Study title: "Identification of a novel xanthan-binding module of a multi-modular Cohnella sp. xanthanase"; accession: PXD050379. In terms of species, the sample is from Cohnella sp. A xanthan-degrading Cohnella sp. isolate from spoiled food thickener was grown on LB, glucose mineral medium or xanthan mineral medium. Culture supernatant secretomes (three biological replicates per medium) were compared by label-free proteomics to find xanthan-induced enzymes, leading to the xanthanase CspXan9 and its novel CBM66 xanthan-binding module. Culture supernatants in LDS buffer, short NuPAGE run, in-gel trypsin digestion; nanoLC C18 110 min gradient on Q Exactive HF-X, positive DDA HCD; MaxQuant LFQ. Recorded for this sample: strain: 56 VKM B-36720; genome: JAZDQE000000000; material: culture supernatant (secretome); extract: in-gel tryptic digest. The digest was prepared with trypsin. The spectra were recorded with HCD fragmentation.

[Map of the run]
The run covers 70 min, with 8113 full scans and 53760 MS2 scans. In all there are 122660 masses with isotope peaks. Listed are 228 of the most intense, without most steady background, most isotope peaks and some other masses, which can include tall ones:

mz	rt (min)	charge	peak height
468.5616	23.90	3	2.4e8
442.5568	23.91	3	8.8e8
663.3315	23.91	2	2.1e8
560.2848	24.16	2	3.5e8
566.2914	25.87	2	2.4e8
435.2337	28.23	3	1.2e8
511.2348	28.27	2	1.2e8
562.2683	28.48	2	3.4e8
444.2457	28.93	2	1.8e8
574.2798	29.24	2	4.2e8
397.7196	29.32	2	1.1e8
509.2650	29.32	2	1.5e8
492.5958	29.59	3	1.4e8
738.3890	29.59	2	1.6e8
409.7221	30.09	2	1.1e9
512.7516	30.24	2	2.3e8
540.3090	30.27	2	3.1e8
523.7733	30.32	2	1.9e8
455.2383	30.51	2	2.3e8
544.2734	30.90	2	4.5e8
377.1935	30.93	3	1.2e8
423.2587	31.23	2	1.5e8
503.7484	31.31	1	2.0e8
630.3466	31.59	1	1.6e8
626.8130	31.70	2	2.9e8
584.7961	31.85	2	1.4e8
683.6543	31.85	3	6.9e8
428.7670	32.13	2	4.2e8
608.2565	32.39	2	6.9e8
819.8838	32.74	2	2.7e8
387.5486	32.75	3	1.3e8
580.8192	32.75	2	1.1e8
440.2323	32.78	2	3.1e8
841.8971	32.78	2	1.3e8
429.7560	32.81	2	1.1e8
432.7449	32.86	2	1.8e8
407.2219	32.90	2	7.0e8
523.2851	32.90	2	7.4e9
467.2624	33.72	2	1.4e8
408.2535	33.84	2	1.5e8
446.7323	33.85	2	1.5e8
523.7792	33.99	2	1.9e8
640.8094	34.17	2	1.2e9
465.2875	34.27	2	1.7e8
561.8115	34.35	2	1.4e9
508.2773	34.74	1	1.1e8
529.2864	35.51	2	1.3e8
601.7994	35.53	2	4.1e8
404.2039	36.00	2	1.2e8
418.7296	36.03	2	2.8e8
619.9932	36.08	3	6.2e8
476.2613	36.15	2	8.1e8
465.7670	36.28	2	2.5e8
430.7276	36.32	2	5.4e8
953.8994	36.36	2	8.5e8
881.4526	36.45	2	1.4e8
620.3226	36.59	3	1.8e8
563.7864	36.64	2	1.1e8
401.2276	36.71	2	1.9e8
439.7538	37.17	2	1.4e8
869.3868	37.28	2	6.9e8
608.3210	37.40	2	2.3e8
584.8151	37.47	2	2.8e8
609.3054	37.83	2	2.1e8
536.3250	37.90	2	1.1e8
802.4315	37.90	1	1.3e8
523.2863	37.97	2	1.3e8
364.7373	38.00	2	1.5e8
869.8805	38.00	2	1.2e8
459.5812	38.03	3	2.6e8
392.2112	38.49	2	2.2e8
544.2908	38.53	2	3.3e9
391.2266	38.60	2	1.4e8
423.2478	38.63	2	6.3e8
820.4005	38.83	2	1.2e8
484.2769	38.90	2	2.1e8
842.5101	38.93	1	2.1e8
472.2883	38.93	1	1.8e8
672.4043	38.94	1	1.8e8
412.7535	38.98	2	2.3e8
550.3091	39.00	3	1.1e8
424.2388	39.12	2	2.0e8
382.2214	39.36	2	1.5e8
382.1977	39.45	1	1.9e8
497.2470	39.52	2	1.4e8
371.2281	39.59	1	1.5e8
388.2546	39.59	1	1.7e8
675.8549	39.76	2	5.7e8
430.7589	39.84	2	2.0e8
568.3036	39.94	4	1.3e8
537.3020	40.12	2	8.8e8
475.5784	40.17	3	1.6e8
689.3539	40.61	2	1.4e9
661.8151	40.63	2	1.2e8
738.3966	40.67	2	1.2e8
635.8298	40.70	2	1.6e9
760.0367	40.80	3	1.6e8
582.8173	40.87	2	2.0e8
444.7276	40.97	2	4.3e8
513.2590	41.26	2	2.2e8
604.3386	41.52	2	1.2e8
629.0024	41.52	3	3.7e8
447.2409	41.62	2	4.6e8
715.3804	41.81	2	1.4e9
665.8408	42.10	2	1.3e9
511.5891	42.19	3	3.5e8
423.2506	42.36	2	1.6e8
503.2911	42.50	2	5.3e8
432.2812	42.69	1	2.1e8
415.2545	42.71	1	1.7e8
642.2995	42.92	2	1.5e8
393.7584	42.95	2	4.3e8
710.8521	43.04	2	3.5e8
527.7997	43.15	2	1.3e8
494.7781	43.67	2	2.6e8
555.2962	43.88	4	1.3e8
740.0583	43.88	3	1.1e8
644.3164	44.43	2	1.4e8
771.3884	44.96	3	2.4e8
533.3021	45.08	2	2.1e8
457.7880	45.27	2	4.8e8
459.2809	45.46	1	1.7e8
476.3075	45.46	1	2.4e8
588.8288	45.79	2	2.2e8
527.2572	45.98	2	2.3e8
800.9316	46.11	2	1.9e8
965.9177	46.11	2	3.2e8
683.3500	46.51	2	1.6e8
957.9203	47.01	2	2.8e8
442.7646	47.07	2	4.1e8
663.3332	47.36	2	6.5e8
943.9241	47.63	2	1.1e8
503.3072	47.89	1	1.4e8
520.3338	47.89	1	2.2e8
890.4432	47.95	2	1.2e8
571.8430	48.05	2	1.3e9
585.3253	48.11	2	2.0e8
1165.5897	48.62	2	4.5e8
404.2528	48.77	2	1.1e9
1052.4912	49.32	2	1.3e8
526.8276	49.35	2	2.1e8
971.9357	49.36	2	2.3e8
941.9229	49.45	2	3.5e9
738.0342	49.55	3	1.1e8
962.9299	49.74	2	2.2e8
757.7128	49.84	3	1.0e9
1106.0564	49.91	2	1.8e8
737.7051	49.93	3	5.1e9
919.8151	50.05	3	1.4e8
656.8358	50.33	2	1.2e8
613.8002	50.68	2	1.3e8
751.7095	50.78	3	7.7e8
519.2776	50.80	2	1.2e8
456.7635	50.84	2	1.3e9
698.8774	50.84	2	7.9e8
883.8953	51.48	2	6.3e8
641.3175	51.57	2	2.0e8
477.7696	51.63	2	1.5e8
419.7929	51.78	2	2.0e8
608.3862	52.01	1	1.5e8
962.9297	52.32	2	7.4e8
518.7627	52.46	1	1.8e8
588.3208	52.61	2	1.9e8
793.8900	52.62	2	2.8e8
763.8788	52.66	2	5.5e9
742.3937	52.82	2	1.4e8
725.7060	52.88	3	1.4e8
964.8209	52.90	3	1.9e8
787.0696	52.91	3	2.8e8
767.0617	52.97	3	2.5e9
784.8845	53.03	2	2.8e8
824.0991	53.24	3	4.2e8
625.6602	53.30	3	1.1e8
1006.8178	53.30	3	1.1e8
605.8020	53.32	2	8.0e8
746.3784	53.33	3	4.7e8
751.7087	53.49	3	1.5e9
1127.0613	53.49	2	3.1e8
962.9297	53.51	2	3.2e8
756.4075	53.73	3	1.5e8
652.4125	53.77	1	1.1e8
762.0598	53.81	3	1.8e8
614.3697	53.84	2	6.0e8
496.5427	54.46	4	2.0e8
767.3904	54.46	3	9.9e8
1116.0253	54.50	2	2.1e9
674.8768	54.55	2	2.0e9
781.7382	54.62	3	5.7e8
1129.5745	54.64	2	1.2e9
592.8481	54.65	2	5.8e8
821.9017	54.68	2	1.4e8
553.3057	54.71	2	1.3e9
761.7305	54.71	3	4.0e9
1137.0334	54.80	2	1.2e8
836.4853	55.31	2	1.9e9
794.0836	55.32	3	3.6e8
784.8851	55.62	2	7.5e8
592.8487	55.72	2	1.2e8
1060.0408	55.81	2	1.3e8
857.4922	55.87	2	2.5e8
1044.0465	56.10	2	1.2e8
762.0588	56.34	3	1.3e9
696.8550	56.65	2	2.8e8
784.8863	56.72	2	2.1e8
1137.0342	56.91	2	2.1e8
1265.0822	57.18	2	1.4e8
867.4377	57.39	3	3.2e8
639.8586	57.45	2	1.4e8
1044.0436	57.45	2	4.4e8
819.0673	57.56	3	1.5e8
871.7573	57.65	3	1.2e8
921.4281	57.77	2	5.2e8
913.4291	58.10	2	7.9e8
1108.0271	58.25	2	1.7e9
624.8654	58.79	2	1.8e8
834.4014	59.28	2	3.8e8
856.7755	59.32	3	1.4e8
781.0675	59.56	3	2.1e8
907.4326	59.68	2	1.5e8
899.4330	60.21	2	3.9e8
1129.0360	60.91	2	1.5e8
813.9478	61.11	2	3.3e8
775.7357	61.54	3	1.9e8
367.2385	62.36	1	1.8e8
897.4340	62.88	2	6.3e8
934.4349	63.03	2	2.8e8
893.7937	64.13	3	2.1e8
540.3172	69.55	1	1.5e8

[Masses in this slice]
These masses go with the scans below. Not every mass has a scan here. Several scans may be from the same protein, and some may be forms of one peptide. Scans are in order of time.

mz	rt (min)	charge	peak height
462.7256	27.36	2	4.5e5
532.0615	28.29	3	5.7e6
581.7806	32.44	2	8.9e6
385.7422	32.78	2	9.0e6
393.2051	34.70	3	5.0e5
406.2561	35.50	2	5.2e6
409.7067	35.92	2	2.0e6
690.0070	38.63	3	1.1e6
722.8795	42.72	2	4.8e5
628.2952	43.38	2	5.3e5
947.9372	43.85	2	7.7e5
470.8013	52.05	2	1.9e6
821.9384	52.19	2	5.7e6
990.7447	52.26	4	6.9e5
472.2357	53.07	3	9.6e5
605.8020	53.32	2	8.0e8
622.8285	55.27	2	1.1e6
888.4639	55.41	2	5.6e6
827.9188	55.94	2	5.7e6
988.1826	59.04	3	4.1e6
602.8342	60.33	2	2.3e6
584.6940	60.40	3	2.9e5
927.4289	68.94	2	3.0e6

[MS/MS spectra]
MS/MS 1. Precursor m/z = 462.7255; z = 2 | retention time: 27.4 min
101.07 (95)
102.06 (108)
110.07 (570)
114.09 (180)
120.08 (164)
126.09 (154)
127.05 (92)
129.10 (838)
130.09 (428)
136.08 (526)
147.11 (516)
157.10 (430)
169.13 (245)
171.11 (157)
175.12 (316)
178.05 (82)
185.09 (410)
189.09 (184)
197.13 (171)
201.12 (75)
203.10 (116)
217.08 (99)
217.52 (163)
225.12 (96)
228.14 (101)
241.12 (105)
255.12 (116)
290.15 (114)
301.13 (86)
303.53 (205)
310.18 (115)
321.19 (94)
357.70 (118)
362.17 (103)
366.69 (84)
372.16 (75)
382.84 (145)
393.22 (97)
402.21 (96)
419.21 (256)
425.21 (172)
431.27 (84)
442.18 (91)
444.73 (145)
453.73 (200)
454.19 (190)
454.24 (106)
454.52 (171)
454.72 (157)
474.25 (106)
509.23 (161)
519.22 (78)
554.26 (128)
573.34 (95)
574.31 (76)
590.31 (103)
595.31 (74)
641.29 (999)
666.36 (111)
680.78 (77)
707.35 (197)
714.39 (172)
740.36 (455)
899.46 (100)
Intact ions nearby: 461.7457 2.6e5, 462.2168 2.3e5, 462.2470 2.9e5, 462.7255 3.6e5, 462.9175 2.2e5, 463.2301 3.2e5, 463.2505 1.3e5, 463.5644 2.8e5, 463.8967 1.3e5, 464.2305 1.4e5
Assigned peaks:
ion	m/z
imm E	102.06
imm Y	136.08
a2	157.10
y1	175.12
b2	185.09
y6-NH3²⁺	362.17
y7²⁺	419.21
y3	425.21
y4	554.26
y5	641.29
y6	740.36
Suggested sequence: SPVSESYR (confidence 95%)

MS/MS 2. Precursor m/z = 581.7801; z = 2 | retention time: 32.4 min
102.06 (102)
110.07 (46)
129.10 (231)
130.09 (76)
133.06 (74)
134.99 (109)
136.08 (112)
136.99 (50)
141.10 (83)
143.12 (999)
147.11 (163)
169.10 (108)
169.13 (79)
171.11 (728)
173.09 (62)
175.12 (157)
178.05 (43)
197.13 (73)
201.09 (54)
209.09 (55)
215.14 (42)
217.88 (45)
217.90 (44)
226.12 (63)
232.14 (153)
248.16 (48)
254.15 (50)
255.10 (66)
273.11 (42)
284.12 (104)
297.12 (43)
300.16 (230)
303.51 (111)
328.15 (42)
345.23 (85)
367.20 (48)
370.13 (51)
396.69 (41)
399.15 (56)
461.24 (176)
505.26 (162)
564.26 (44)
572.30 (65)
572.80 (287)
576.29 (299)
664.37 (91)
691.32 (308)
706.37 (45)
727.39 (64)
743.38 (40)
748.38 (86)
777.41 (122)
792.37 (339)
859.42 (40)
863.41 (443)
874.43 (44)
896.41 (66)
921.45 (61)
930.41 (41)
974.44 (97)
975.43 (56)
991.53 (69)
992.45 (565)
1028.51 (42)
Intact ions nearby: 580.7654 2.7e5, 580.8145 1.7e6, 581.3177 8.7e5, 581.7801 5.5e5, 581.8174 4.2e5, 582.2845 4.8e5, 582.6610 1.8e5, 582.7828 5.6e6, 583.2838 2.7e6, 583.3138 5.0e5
Assigned peaks:
ion	m/z
imm E	102.06
a2	143.12
b2	171.11
int. AT	173.09
y1	175.12
int. EA	201.09
y2	232.14
b3	300.16
y3	345.23
y7²⁺	396.69
y4	505.26
y5	576.29
y6	691.32
y7	792.37
y8	863.41
y9-H2O	974.44
y9-NH3	975.43
y9	992.45
Suggested sequence: AVEATDAC[Carbamidomethyl]LGR (confidence 99%)

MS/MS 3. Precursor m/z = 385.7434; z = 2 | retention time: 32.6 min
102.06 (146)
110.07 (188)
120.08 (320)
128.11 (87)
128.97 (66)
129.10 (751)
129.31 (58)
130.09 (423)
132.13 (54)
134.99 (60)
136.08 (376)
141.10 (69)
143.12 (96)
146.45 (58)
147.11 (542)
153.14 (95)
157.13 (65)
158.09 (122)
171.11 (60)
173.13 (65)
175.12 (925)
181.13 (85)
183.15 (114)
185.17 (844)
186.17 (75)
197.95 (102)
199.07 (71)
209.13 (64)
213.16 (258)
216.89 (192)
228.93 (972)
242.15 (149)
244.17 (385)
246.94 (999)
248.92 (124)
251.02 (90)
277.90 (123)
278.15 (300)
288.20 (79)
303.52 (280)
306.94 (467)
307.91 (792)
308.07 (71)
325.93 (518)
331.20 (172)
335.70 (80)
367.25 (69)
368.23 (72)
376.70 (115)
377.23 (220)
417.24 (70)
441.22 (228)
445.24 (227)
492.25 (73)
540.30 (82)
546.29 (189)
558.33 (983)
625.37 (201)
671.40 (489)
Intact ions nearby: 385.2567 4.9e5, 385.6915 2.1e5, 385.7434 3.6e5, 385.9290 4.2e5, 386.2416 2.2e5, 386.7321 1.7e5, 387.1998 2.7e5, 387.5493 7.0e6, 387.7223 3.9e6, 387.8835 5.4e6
Assigned peaks:
ion	m/z
y1-H2O	129.10
y1-NH3	130.09
y1	147.11
a2	185.17
a2+i	186.17
b2	213.16
y2	244.17
y3	331.20
precursor-NH3²⁺	377.23
y4	445.24
y5	558.33
y6	671.40
Suggested sequence: VLINSPK (confidence 99%)

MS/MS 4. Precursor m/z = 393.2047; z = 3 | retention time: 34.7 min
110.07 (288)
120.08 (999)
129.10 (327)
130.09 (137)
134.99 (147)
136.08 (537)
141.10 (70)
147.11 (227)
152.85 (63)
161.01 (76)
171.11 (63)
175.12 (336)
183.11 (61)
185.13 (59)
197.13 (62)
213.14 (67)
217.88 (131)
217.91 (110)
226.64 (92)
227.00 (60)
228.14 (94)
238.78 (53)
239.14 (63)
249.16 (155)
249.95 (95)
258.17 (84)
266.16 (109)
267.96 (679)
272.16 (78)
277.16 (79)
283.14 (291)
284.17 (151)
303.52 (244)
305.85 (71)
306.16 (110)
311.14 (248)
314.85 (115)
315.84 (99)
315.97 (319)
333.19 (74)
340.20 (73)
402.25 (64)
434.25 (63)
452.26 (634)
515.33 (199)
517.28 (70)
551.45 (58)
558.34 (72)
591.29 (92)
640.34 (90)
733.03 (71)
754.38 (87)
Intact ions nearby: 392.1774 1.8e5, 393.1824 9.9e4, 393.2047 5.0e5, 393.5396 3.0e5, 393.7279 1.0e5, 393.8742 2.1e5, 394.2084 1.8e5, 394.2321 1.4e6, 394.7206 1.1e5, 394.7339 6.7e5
Assigned peaks:
ion	m/z
imm H	110.07
imm F	120.08
y1-H2O	129.10
y1-NH3	130.09
imm Y	136.08
y1	147.11
y4²⁺	226.64
int. LN	228.14
y2-H2O	266.16
y5²⁺	277.16
a2	283.14
y2	284.17
int. PAH	306.16
b2	311.14
y4-H2O	434.25
y4	452.26
y6	640.34
y7	754.38
Suggested sequence: FYLNSTPAHK (confidence 99%)

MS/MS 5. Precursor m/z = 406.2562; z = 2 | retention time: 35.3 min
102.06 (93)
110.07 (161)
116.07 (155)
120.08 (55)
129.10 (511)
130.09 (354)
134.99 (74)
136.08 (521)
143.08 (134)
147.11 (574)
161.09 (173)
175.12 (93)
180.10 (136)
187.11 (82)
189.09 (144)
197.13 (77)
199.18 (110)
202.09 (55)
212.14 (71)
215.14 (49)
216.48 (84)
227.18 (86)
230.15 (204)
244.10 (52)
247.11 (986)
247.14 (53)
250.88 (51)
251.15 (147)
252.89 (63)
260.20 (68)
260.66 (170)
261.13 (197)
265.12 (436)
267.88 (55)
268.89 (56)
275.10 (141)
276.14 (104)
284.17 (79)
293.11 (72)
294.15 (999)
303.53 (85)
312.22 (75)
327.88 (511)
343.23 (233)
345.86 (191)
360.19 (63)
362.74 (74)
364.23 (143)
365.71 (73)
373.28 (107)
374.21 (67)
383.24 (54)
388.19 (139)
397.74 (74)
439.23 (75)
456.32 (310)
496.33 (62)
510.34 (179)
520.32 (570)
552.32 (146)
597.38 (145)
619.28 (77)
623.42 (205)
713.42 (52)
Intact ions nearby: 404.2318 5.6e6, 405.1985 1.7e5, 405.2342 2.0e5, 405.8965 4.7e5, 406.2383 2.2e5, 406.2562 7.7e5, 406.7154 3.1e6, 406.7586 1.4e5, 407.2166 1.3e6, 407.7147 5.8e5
Assigned peaks:
ion	m/z
imm H	110.07
y1-H2O	129.10
y1-NH3	130.09
y1	147.11
a2	161.09
b2	189.09
y2	260.20
y5²⁺	312.22
y6²⁺	362.74
int. LHL	364.23
y3	373.28
precursor-NH3²⁺	397.74
b4	439.23
y4	510.34
b5	552.32
y5	623.42
Suggested sequence: STLHLIK (confidence 99%)

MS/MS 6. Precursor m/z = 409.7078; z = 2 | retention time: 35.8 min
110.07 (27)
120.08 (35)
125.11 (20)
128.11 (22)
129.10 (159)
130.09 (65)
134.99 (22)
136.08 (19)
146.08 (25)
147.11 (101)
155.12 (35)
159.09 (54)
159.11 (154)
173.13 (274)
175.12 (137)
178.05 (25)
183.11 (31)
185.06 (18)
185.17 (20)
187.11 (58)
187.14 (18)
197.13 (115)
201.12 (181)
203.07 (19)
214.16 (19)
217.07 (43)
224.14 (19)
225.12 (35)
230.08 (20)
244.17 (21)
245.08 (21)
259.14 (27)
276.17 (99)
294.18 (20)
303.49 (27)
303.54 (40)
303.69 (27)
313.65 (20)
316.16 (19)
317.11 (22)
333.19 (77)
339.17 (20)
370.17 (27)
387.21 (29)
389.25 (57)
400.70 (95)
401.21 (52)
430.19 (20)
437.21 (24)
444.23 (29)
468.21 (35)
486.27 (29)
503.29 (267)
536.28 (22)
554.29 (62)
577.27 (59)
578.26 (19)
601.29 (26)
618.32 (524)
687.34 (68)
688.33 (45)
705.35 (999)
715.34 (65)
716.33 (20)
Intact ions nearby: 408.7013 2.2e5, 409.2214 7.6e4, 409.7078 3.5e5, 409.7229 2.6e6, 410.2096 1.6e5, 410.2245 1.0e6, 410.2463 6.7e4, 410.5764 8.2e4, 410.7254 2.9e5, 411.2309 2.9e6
Assigned peaks: no assignments
Suggested sequence: not identified

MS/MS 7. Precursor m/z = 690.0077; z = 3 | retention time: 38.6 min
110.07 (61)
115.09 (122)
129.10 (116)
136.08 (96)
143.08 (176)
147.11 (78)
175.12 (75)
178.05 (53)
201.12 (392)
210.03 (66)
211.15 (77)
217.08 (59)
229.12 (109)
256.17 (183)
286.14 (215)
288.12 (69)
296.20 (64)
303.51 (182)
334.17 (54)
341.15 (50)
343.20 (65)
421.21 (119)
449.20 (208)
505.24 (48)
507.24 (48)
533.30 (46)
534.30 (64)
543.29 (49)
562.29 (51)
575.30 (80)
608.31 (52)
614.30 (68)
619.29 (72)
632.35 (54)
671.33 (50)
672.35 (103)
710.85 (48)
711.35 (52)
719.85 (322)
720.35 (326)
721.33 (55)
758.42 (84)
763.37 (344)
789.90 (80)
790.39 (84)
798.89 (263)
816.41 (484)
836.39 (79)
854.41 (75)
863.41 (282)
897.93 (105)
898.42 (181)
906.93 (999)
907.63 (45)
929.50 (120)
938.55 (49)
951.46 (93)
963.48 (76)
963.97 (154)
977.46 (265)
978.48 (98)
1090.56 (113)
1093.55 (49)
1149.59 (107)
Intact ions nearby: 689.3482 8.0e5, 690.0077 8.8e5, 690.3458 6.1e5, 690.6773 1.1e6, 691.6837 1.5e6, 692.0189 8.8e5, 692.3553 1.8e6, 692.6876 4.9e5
Assigned peaks:
ion	m/z
imm H	110.07
a2	115.09
b2	143.08
y1	175.12
int. IS	201.12
int. SE	217.08
b3	256.17
int. SEA	288.12
b4	343.20
y4	505.24
b6	543.29
y11²⁺	614.30
y5	619.29
y12²⁺	671.33
y13-H2O²⁺	710.85
y13-NH3²⁺	711.35
y13²⁺	719.85
y13²⁺+i	720.35
y14²⁺	763.37
y15-H2O²⁺	789.90
y15-NH3²⁺	790.39
y15²⁺	798.89
y16-H2O²⁺	854.41
y16²⁺	863.41
y17-H2O²⁺	897.93
y17-NH3²⁺	898.42
y17²⁺	906.93
y18²⁺	963.48
y9	977.46
b10	978.48
y10	1090.56
Suggested sequence: AAISEASPNHLGSLTNSNER (confidence 99%)

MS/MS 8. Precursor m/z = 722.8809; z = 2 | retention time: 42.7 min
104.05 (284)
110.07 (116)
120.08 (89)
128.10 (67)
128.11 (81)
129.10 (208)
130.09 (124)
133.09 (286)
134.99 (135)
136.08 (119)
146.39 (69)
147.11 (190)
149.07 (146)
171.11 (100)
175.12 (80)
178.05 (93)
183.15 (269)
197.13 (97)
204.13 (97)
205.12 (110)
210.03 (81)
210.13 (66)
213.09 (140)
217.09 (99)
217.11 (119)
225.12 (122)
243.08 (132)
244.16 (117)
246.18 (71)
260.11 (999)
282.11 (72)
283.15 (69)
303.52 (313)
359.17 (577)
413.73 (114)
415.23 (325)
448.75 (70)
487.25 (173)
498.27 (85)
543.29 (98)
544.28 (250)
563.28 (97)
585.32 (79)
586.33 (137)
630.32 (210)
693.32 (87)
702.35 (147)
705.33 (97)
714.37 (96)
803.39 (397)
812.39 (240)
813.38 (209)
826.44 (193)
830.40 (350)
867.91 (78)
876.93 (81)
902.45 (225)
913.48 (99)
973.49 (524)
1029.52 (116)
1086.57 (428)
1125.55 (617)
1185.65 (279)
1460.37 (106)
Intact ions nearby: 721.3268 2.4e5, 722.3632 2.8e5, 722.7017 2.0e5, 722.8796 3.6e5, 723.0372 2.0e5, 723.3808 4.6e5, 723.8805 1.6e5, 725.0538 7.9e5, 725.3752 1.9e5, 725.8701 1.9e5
Assigned peaks:
ion	m/z
imm M	104.05
y1-H2O	129.10
y1-NH3	130.09
y1	147.11
int. AV	171.11
y2	204.13
b2-NH3	243.08
b2	260.11
b3	359.17
y5	487.25
b5	543.29
y6	544.28
y8	702.35
precursor-NH3²⁺	714.37
y9	803.39
y10	902.45
y11	973.49
y12	1086.57
y13	1185.65
Suggested sequence: MQVIAVTSAGPGEGK (confidence 99%)

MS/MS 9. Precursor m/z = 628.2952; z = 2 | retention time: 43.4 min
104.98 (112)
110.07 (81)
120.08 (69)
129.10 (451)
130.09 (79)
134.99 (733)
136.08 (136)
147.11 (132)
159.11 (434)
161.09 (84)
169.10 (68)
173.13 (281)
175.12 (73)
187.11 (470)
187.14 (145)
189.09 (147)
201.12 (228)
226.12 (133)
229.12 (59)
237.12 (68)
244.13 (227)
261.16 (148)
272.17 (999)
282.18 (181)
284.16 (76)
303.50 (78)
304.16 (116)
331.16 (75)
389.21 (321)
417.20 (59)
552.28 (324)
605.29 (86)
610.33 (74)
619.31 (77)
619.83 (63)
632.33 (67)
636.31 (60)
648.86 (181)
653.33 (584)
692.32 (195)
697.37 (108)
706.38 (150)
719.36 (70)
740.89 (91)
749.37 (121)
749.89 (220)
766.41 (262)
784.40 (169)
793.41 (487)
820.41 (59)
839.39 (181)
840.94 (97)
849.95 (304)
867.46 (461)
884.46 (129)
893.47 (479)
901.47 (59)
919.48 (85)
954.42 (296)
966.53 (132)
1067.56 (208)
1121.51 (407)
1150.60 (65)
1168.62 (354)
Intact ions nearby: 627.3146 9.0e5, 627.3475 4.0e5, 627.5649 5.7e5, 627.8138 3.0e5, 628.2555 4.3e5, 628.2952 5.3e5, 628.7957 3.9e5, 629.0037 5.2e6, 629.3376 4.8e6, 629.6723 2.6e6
Assigned peaks:
ion	m/z
imm F	120.08
a2	161.09
y1	175.12
b2	189.09
b3-H2O	284.16
y2	304.16
b4	417.20
y5	605.29
y6	692.32
y7	839.39
y8	954.42
Suggested sequence: TSIDFSSVDER (confidence 90%)

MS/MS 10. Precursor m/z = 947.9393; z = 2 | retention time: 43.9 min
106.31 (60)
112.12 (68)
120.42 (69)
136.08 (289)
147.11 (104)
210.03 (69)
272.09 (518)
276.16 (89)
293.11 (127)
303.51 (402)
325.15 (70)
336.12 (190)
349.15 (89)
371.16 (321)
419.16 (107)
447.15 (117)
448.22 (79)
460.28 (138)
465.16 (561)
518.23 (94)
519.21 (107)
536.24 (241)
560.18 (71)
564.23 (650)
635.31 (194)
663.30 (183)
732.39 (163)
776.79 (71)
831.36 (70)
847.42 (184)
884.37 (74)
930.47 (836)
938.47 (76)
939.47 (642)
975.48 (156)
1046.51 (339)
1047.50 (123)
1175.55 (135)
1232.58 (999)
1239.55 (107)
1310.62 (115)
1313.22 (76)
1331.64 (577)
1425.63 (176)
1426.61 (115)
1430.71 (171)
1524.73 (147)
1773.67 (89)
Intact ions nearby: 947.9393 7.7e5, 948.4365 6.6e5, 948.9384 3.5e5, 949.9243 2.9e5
Assigned peaks:
ion	m/z
imm Y	136.08
y1	147.11
y2	276.16
int. YE	293.11
b3	336.12
b4-H2O	447.15
y4	460.28
b4	465.16
a5	536.24
b5	564.23
a6	635.31
b6	663.30
y7	732.39
y8	847.42
y9	975.48
y10	1046.51
y11	1175.55
y12	1232.58
y13	1331.64
y14	1430.71
Suggested sequence: N[Deamidated]GYEVVGEAQDGSQAIEK (confidence 98%)

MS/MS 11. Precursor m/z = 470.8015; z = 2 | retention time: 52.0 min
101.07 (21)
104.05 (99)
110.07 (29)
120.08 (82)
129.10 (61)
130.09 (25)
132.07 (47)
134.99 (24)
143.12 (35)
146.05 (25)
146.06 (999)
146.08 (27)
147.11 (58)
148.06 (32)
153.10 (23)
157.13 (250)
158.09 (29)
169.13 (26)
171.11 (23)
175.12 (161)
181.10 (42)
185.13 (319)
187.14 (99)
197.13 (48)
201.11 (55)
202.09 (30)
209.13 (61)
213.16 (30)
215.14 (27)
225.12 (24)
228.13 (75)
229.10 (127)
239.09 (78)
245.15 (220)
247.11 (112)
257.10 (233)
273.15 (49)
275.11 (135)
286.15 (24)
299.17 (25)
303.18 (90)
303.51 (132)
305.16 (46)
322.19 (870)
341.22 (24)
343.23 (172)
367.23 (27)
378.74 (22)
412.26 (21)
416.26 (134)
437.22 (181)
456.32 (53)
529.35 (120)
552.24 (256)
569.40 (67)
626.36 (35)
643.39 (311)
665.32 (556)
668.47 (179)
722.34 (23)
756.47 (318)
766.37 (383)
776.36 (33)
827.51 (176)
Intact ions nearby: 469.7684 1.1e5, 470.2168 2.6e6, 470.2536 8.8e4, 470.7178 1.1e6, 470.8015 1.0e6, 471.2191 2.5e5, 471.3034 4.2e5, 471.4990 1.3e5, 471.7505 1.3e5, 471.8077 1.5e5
Assigned peaks:
ion	m/z
imm Q	101.07
a2	157.13
y1-NH3	158.09
y1	175.12
b2	185.13
y2-NH3	286.15
int. ALN	299.17
y2	303.18
int. LNL	341.22
y6²⁺	378.74
b4	412.26
y3	416.26
y4	529.35
y5-NH3	626.36
y5	643.39
y6	756.47
y7	827.51
Suggested sequence: LALNLLQR (confidence 99%)

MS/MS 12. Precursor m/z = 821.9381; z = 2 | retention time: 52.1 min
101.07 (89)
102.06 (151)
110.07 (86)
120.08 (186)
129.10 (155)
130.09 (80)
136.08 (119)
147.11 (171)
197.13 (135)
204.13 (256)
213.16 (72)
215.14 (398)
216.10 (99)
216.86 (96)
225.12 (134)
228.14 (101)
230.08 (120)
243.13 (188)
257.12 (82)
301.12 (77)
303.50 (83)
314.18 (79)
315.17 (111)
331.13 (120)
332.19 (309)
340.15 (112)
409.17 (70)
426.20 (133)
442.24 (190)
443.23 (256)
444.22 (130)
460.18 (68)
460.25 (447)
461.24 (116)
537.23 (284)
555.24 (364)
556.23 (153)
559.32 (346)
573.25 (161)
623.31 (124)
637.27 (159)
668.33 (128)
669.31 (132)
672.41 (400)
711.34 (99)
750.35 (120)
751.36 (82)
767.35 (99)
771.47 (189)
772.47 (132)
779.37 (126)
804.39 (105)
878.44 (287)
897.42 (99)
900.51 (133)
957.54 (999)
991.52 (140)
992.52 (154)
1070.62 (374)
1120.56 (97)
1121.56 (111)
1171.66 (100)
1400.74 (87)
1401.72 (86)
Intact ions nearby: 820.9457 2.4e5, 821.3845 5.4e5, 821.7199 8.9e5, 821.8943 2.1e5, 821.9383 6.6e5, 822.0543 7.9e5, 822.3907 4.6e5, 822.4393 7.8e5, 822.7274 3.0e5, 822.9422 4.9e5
Assigned peaks:
ion	m/z
imm Q	101.07
a1	102.06
y1-H2O	129.10
y1-NH3	130.09
y1	147.11
y2	204.13
int. VL	213.16
a2	215.14
int. NT	216.10
b2-H2O	225.12
int. VQ	228.14
int. DN	230.08
b2	243.13
int. QQ	257.12
y3-H2O	314.18
y3-NH3	315.17
int. DNT	331.13
y3	332.19
b3-H2O	340.15
y4-H2O	442.24
y4-NH3	443.23
y4	460.25
b5-H2O	555.24
y5	559.32
b5	573.25
b6-H2O	668.33
b6-NH3	669.31
y6	672.41
y7	771.47
y8	900.51
y9	957.54
y10	1070.62
y11	1171.66
y13	1400.74
Suggested sequence: ELDNTLGEVLVQQGK (confidence 99%)

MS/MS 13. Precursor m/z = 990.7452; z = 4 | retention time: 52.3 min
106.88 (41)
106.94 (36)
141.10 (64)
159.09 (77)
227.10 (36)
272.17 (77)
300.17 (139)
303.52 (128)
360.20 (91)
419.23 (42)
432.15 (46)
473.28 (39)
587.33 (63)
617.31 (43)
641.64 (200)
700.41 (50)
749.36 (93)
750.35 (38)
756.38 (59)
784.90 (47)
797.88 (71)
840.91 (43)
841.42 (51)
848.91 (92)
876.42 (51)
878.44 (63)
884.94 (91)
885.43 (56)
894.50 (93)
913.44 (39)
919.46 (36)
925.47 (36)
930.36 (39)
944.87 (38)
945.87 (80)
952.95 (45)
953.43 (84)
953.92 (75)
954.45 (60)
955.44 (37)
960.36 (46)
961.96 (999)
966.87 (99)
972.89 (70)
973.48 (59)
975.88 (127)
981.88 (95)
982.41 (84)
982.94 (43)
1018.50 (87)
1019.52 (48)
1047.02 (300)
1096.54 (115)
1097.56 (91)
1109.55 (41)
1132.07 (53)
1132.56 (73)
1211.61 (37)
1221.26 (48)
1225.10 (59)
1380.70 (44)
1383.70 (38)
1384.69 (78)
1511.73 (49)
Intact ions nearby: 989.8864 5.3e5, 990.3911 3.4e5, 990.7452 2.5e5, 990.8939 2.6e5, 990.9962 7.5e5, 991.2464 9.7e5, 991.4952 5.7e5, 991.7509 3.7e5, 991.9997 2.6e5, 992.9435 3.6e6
Assigned peaks:
ion	m/z
imm W	159.09
int. PE	227.10
a2	272.17
b2	300.17
y4	360.20
y5	473.28
y6	587.33
b5-H2O	617.31
y19³⁺	641.64
y7	700.41
b13²⁺	756.38
b14²⁺	784.90
b15-NH3²⁺	840.91
y17²⁺	848.91
b16-NH3²⁺	876.42
b16²⁺	884.94
y9	894.50
y18²⁺	913.44
b17-H2O²⁺	925.47
y19-H2O²⁺	952.95
y19-NH3²⁺	953.43
b18-NH3²⁺	954.45
y19²⁺	961.96
y20²⁺	1018.50
b19²⁺	1019.52
y21²⁺	1047.02
y22²⁺	1096.54
y23²⁺	1132.07
b21²⁺	1132.56
b10	1211.61
b23²⁺	1225.10
y14	1380.70
b12	1383.70
y15	1511.73
Suggested sequence: LWATYPHTQLTAQGEAVGLPEGQMGNSEVGHLNIGAGR (confidence 99%)

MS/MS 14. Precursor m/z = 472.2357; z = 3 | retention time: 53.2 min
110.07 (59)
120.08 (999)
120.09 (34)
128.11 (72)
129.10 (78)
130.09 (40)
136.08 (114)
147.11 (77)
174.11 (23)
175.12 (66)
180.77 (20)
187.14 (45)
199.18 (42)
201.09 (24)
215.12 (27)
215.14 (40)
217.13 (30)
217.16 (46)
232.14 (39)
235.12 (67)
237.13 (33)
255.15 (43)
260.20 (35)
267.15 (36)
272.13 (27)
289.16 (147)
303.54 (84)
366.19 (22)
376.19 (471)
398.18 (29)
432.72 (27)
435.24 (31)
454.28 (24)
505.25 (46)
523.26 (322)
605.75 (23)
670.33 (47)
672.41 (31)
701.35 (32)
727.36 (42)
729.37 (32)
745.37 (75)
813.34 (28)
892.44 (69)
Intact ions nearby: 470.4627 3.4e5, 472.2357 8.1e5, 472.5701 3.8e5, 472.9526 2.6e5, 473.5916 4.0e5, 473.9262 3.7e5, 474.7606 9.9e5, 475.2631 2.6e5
Assigned peaks:
ion	m/z
imm H	110.07
imm F	120.08
imm Y	136.08
y1	175.12
y2-NH3	215.12
y2	232.14
int. PH	235.12
int. HV	237.13
y3	289.16
y4	376.19
b3	398.18
y5-H2O	505.25
y5	523.26
y6	670.33
b6-H2O	727.36
b6	745.37
b7	892.44
Suggested sequence: YPHVTFFFSGGR (confidence 99%)

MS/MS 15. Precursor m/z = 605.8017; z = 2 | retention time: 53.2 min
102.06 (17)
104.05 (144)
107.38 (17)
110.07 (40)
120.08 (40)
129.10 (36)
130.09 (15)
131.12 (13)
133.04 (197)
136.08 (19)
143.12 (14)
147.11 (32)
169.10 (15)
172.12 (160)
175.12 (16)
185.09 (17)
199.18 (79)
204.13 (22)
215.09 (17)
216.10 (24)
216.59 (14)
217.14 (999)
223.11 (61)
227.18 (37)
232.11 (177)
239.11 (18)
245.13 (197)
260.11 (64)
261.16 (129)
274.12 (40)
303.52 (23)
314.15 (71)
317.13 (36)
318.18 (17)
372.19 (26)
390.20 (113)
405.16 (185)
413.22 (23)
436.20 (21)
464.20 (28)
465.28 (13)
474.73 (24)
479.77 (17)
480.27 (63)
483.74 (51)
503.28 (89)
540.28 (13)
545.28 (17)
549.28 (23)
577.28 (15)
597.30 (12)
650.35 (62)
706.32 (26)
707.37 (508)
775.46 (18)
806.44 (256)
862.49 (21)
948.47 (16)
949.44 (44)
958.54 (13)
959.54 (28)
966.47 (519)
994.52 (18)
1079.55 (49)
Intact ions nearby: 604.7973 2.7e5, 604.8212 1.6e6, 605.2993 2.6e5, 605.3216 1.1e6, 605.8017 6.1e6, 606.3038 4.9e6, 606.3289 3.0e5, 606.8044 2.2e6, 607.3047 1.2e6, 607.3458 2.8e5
Assigned peaks: no assignments
Suggested sequence: no reliable match

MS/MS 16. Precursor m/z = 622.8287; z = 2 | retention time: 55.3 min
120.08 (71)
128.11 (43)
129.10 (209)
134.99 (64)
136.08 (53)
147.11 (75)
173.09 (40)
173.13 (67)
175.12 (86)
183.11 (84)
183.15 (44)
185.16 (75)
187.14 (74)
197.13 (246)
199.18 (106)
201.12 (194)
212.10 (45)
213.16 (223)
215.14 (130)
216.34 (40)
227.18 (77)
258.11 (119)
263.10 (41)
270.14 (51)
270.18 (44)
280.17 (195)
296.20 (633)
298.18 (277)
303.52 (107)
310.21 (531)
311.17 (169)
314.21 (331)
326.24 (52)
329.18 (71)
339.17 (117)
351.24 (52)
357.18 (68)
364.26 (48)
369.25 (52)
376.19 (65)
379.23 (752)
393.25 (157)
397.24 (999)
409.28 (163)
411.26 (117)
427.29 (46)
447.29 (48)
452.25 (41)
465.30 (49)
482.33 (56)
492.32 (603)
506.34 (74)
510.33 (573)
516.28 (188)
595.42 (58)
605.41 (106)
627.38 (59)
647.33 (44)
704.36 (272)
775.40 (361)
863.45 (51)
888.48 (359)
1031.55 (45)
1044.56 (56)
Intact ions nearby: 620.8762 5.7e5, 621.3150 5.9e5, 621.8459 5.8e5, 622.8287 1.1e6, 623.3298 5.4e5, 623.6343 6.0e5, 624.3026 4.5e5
Assigned peaks:
ion	m/z
a2	173.09
y1	175.12
b3	258.11
a4	329.18
b4-H2O	339.17
b4	357.18
b5-H2O	452.25
y5	647.33
y6	704.36
y7	775.40
y8	888.48
y10	1044.56
Suggested sequence: EAGVLAGMPLMR (confidence 99%)

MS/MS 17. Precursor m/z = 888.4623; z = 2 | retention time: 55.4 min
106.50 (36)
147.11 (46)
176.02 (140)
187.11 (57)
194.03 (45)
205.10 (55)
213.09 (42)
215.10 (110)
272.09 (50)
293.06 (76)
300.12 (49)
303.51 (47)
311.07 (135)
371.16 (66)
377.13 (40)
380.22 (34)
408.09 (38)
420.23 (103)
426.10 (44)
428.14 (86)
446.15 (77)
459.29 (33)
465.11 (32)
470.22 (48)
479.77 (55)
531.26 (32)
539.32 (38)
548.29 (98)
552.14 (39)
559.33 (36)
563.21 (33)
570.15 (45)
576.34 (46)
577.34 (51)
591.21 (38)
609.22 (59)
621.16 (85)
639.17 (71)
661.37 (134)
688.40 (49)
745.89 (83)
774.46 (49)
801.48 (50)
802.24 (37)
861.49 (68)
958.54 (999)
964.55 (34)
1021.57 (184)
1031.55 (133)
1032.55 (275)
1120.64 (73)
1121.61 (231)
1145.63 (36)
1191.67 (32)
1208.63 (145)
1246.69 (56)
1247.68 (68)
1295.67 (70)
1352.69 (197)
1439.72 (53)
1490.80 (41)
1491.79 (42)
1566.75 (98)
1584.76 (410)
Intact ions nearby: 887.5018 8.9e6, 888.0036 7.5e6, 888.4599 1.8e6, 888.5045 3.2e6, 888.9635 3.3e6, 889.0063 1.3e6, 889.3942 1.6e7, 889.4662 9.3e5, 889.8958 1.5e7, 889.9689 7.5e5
Assigned peaks:
ion	m/z
y1	147.11
a2	187.11
b2	215.10
y4	459.29
y6	688.40
y14²⁺	745.89
y7	801.48
y8	964.55
y9	1021.57
y10	1120.64
y11	1191.67
Suggested sequence: DVAPDSAVGYLTQLQAK (confidence 90%)

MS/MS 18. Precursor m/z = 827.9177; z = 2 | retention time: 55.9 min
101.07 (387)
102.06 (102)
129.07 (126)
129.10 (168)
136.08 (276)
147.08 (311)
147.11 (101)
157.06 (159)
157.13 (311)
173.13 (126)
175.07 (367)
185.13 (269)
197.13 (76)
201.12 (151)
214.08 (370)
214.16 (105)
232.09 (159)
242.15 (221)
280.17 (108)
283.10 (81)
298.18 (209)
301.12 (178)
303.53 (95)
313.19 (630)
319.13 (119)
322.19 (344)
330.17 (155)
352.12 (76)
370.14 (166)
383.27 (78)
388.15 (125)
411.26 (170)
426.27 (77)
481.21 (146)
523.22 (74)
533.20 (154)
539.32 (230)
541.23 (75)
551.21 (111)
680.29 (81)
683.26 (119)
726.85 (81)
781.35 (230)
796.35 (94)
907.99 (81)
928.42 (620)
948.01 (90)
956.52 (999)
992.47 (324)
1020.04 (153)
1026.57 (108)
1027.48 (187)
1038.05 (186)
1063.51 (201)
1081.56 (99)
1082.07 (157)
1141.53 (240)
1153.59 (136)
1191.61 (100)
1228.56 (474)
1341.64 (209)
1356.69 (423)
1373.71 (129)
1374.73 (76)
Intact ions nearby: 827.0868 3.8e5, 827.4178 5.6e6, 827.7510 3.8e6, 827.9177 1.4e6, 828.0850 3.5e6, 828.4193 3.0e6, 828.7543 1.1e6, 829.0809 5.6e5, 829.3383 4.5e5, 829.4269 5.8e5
Assigned peaks:
ion	m/z
imm Q	101.07
imm E	102.06
a2	157.13
b2	185.13
b3	313.19
y2	322.19
b4	426.27
y5	680.29
y12-NH3²⁺	726.85
y6	781.35
y7	928.42
b9-H2O	956.52
y8	1027.48
y9	1141.53
y10	1228.56
y11	1341.64
Suggested sequence: AIQLSNVFTNEDFR selected as M+1 (confidence 99%)

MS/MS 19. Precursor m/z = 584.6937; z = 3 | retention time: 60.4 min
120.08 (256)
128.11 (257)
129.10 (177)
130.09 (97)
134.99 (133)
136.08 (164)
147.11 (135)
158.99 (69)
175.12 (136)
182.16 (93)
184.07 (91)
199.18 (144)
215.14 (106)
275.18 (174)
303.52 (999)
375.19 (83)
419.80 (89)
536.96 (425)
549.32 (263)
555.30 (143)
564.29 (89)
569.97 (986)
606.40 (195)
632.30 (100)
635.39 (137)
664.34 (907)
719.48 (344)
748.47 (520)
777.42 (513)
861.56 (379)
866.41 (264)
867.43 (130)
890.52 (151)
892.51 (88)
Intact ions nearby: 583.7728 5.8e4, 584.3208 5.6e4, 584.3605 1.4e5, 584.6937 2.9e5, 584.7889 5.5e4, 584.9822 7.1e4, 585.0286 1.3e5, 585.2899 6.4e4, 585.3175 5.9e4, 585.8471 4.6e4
Assigned peaks:
ion	m/z
imm F	120.08
y1	175.12
y5	549.32
int. PKPVAL	606.40
b7	635.39
y6	664.34
b8	748.47
y7	777.42
b9	861.56
y8	890.52
Suggested sequence: AAPKPVALIILDGFGIR selected as M+1 (confidence 45%); or AAPKPVALIILDGFGLR selected as M+1 (confidence 45%)

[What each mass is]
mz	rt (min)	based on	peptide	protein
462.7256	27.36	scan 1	SPVSESYR	non-specific protein-tyrosine kinase (A0ABT6TTX1)
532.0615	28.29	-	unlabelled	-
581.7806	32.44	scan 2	AVEATDAC[Carbamidomethyl]LGR	gpmI
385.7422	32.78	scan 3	VLINSPK	gpmI
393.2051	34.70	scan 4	FYLNSTPAHK	kduI
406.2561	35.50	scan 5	STLHLIK	Stage VI sporulation protein F (A0ABT6THT3)
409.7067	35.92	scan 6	unlabelled	-
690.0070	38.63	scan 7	AAISEASPNHLGSLTNSNER	kduI
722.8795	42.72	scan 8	MQVIAVTSAGPGEGK	non-specific protein-tyrosine kinase (A0ABT6TTX1)
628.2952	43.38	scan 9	TSIDFSSVDER	non-specific protein-tyrosine kinase (A0ABT6TTX1)
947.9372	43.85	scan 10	N[Deamidated]GYEVVGEAQDGSQAIEK	Response regulator (A0ABT6TIR5)
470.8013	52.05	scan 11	LALNLLQR	nadC
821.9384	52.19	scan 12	ELDNTLGEVLVQQGK	gpmI
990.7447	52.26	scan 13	LWATYPHTQLTAQGEAVGLPEGQMGNSEVGHLNIGAGR	gpmI
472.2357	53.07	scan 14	YPHVTFFFSGGR	gpmI
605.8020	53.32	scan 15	unlabelled	-
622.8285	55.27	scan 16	EAGVLAGMPLMR	nadC
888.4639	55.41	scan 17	DVAPDSAVGYLTQLQAK	gpmI
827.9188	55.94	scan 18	AIQLSNVFTNEDFR selected as M+1	a variant or close relative of gpmI
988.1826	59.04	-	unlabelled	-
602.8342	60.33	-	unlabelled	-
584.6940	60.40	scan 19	AAPKPVALIILDGFGIR selected as M+1 (I or L uncertain)	gpmI
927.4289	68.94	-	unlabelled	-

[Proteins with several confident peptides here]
- Scans 1, 8 and 9: 3 peptides of non-specific protein-tyrosine kinase (KB449_35630, A0ABT6TTX1, Cohnella hashimotonis). These scans cover residues 20-27 and 31-56 of its 231 residues.
- Scans 2, 3, 12, 13, 14, 17, 18 and 19: 8 peptides of 2,3-bisphosphoglycerate-independent phosphoglycerate mutase (gpmI, A0ABT6TPW0, Cohnella hashimotonis) or of its close relatives.
- Scans 4 and 7: 2 peptides of 4-deoxy-L-threo-5-hexosulose-uronate ketol-isomerase (kduI, A0ABT6TNP7, Cohnella hashimotonis). These scans cover residues 125-134 and 141-160 of its 277 residues.
- Scans 11 and 16: 2 peptides of nicotinate-nucleotide diphosphorylase (carboxylating) (nadC, A0ABT6TT29, Cohnella hashimotonis). These scans cover residues 55-66 and 110-117 of its 299 residues.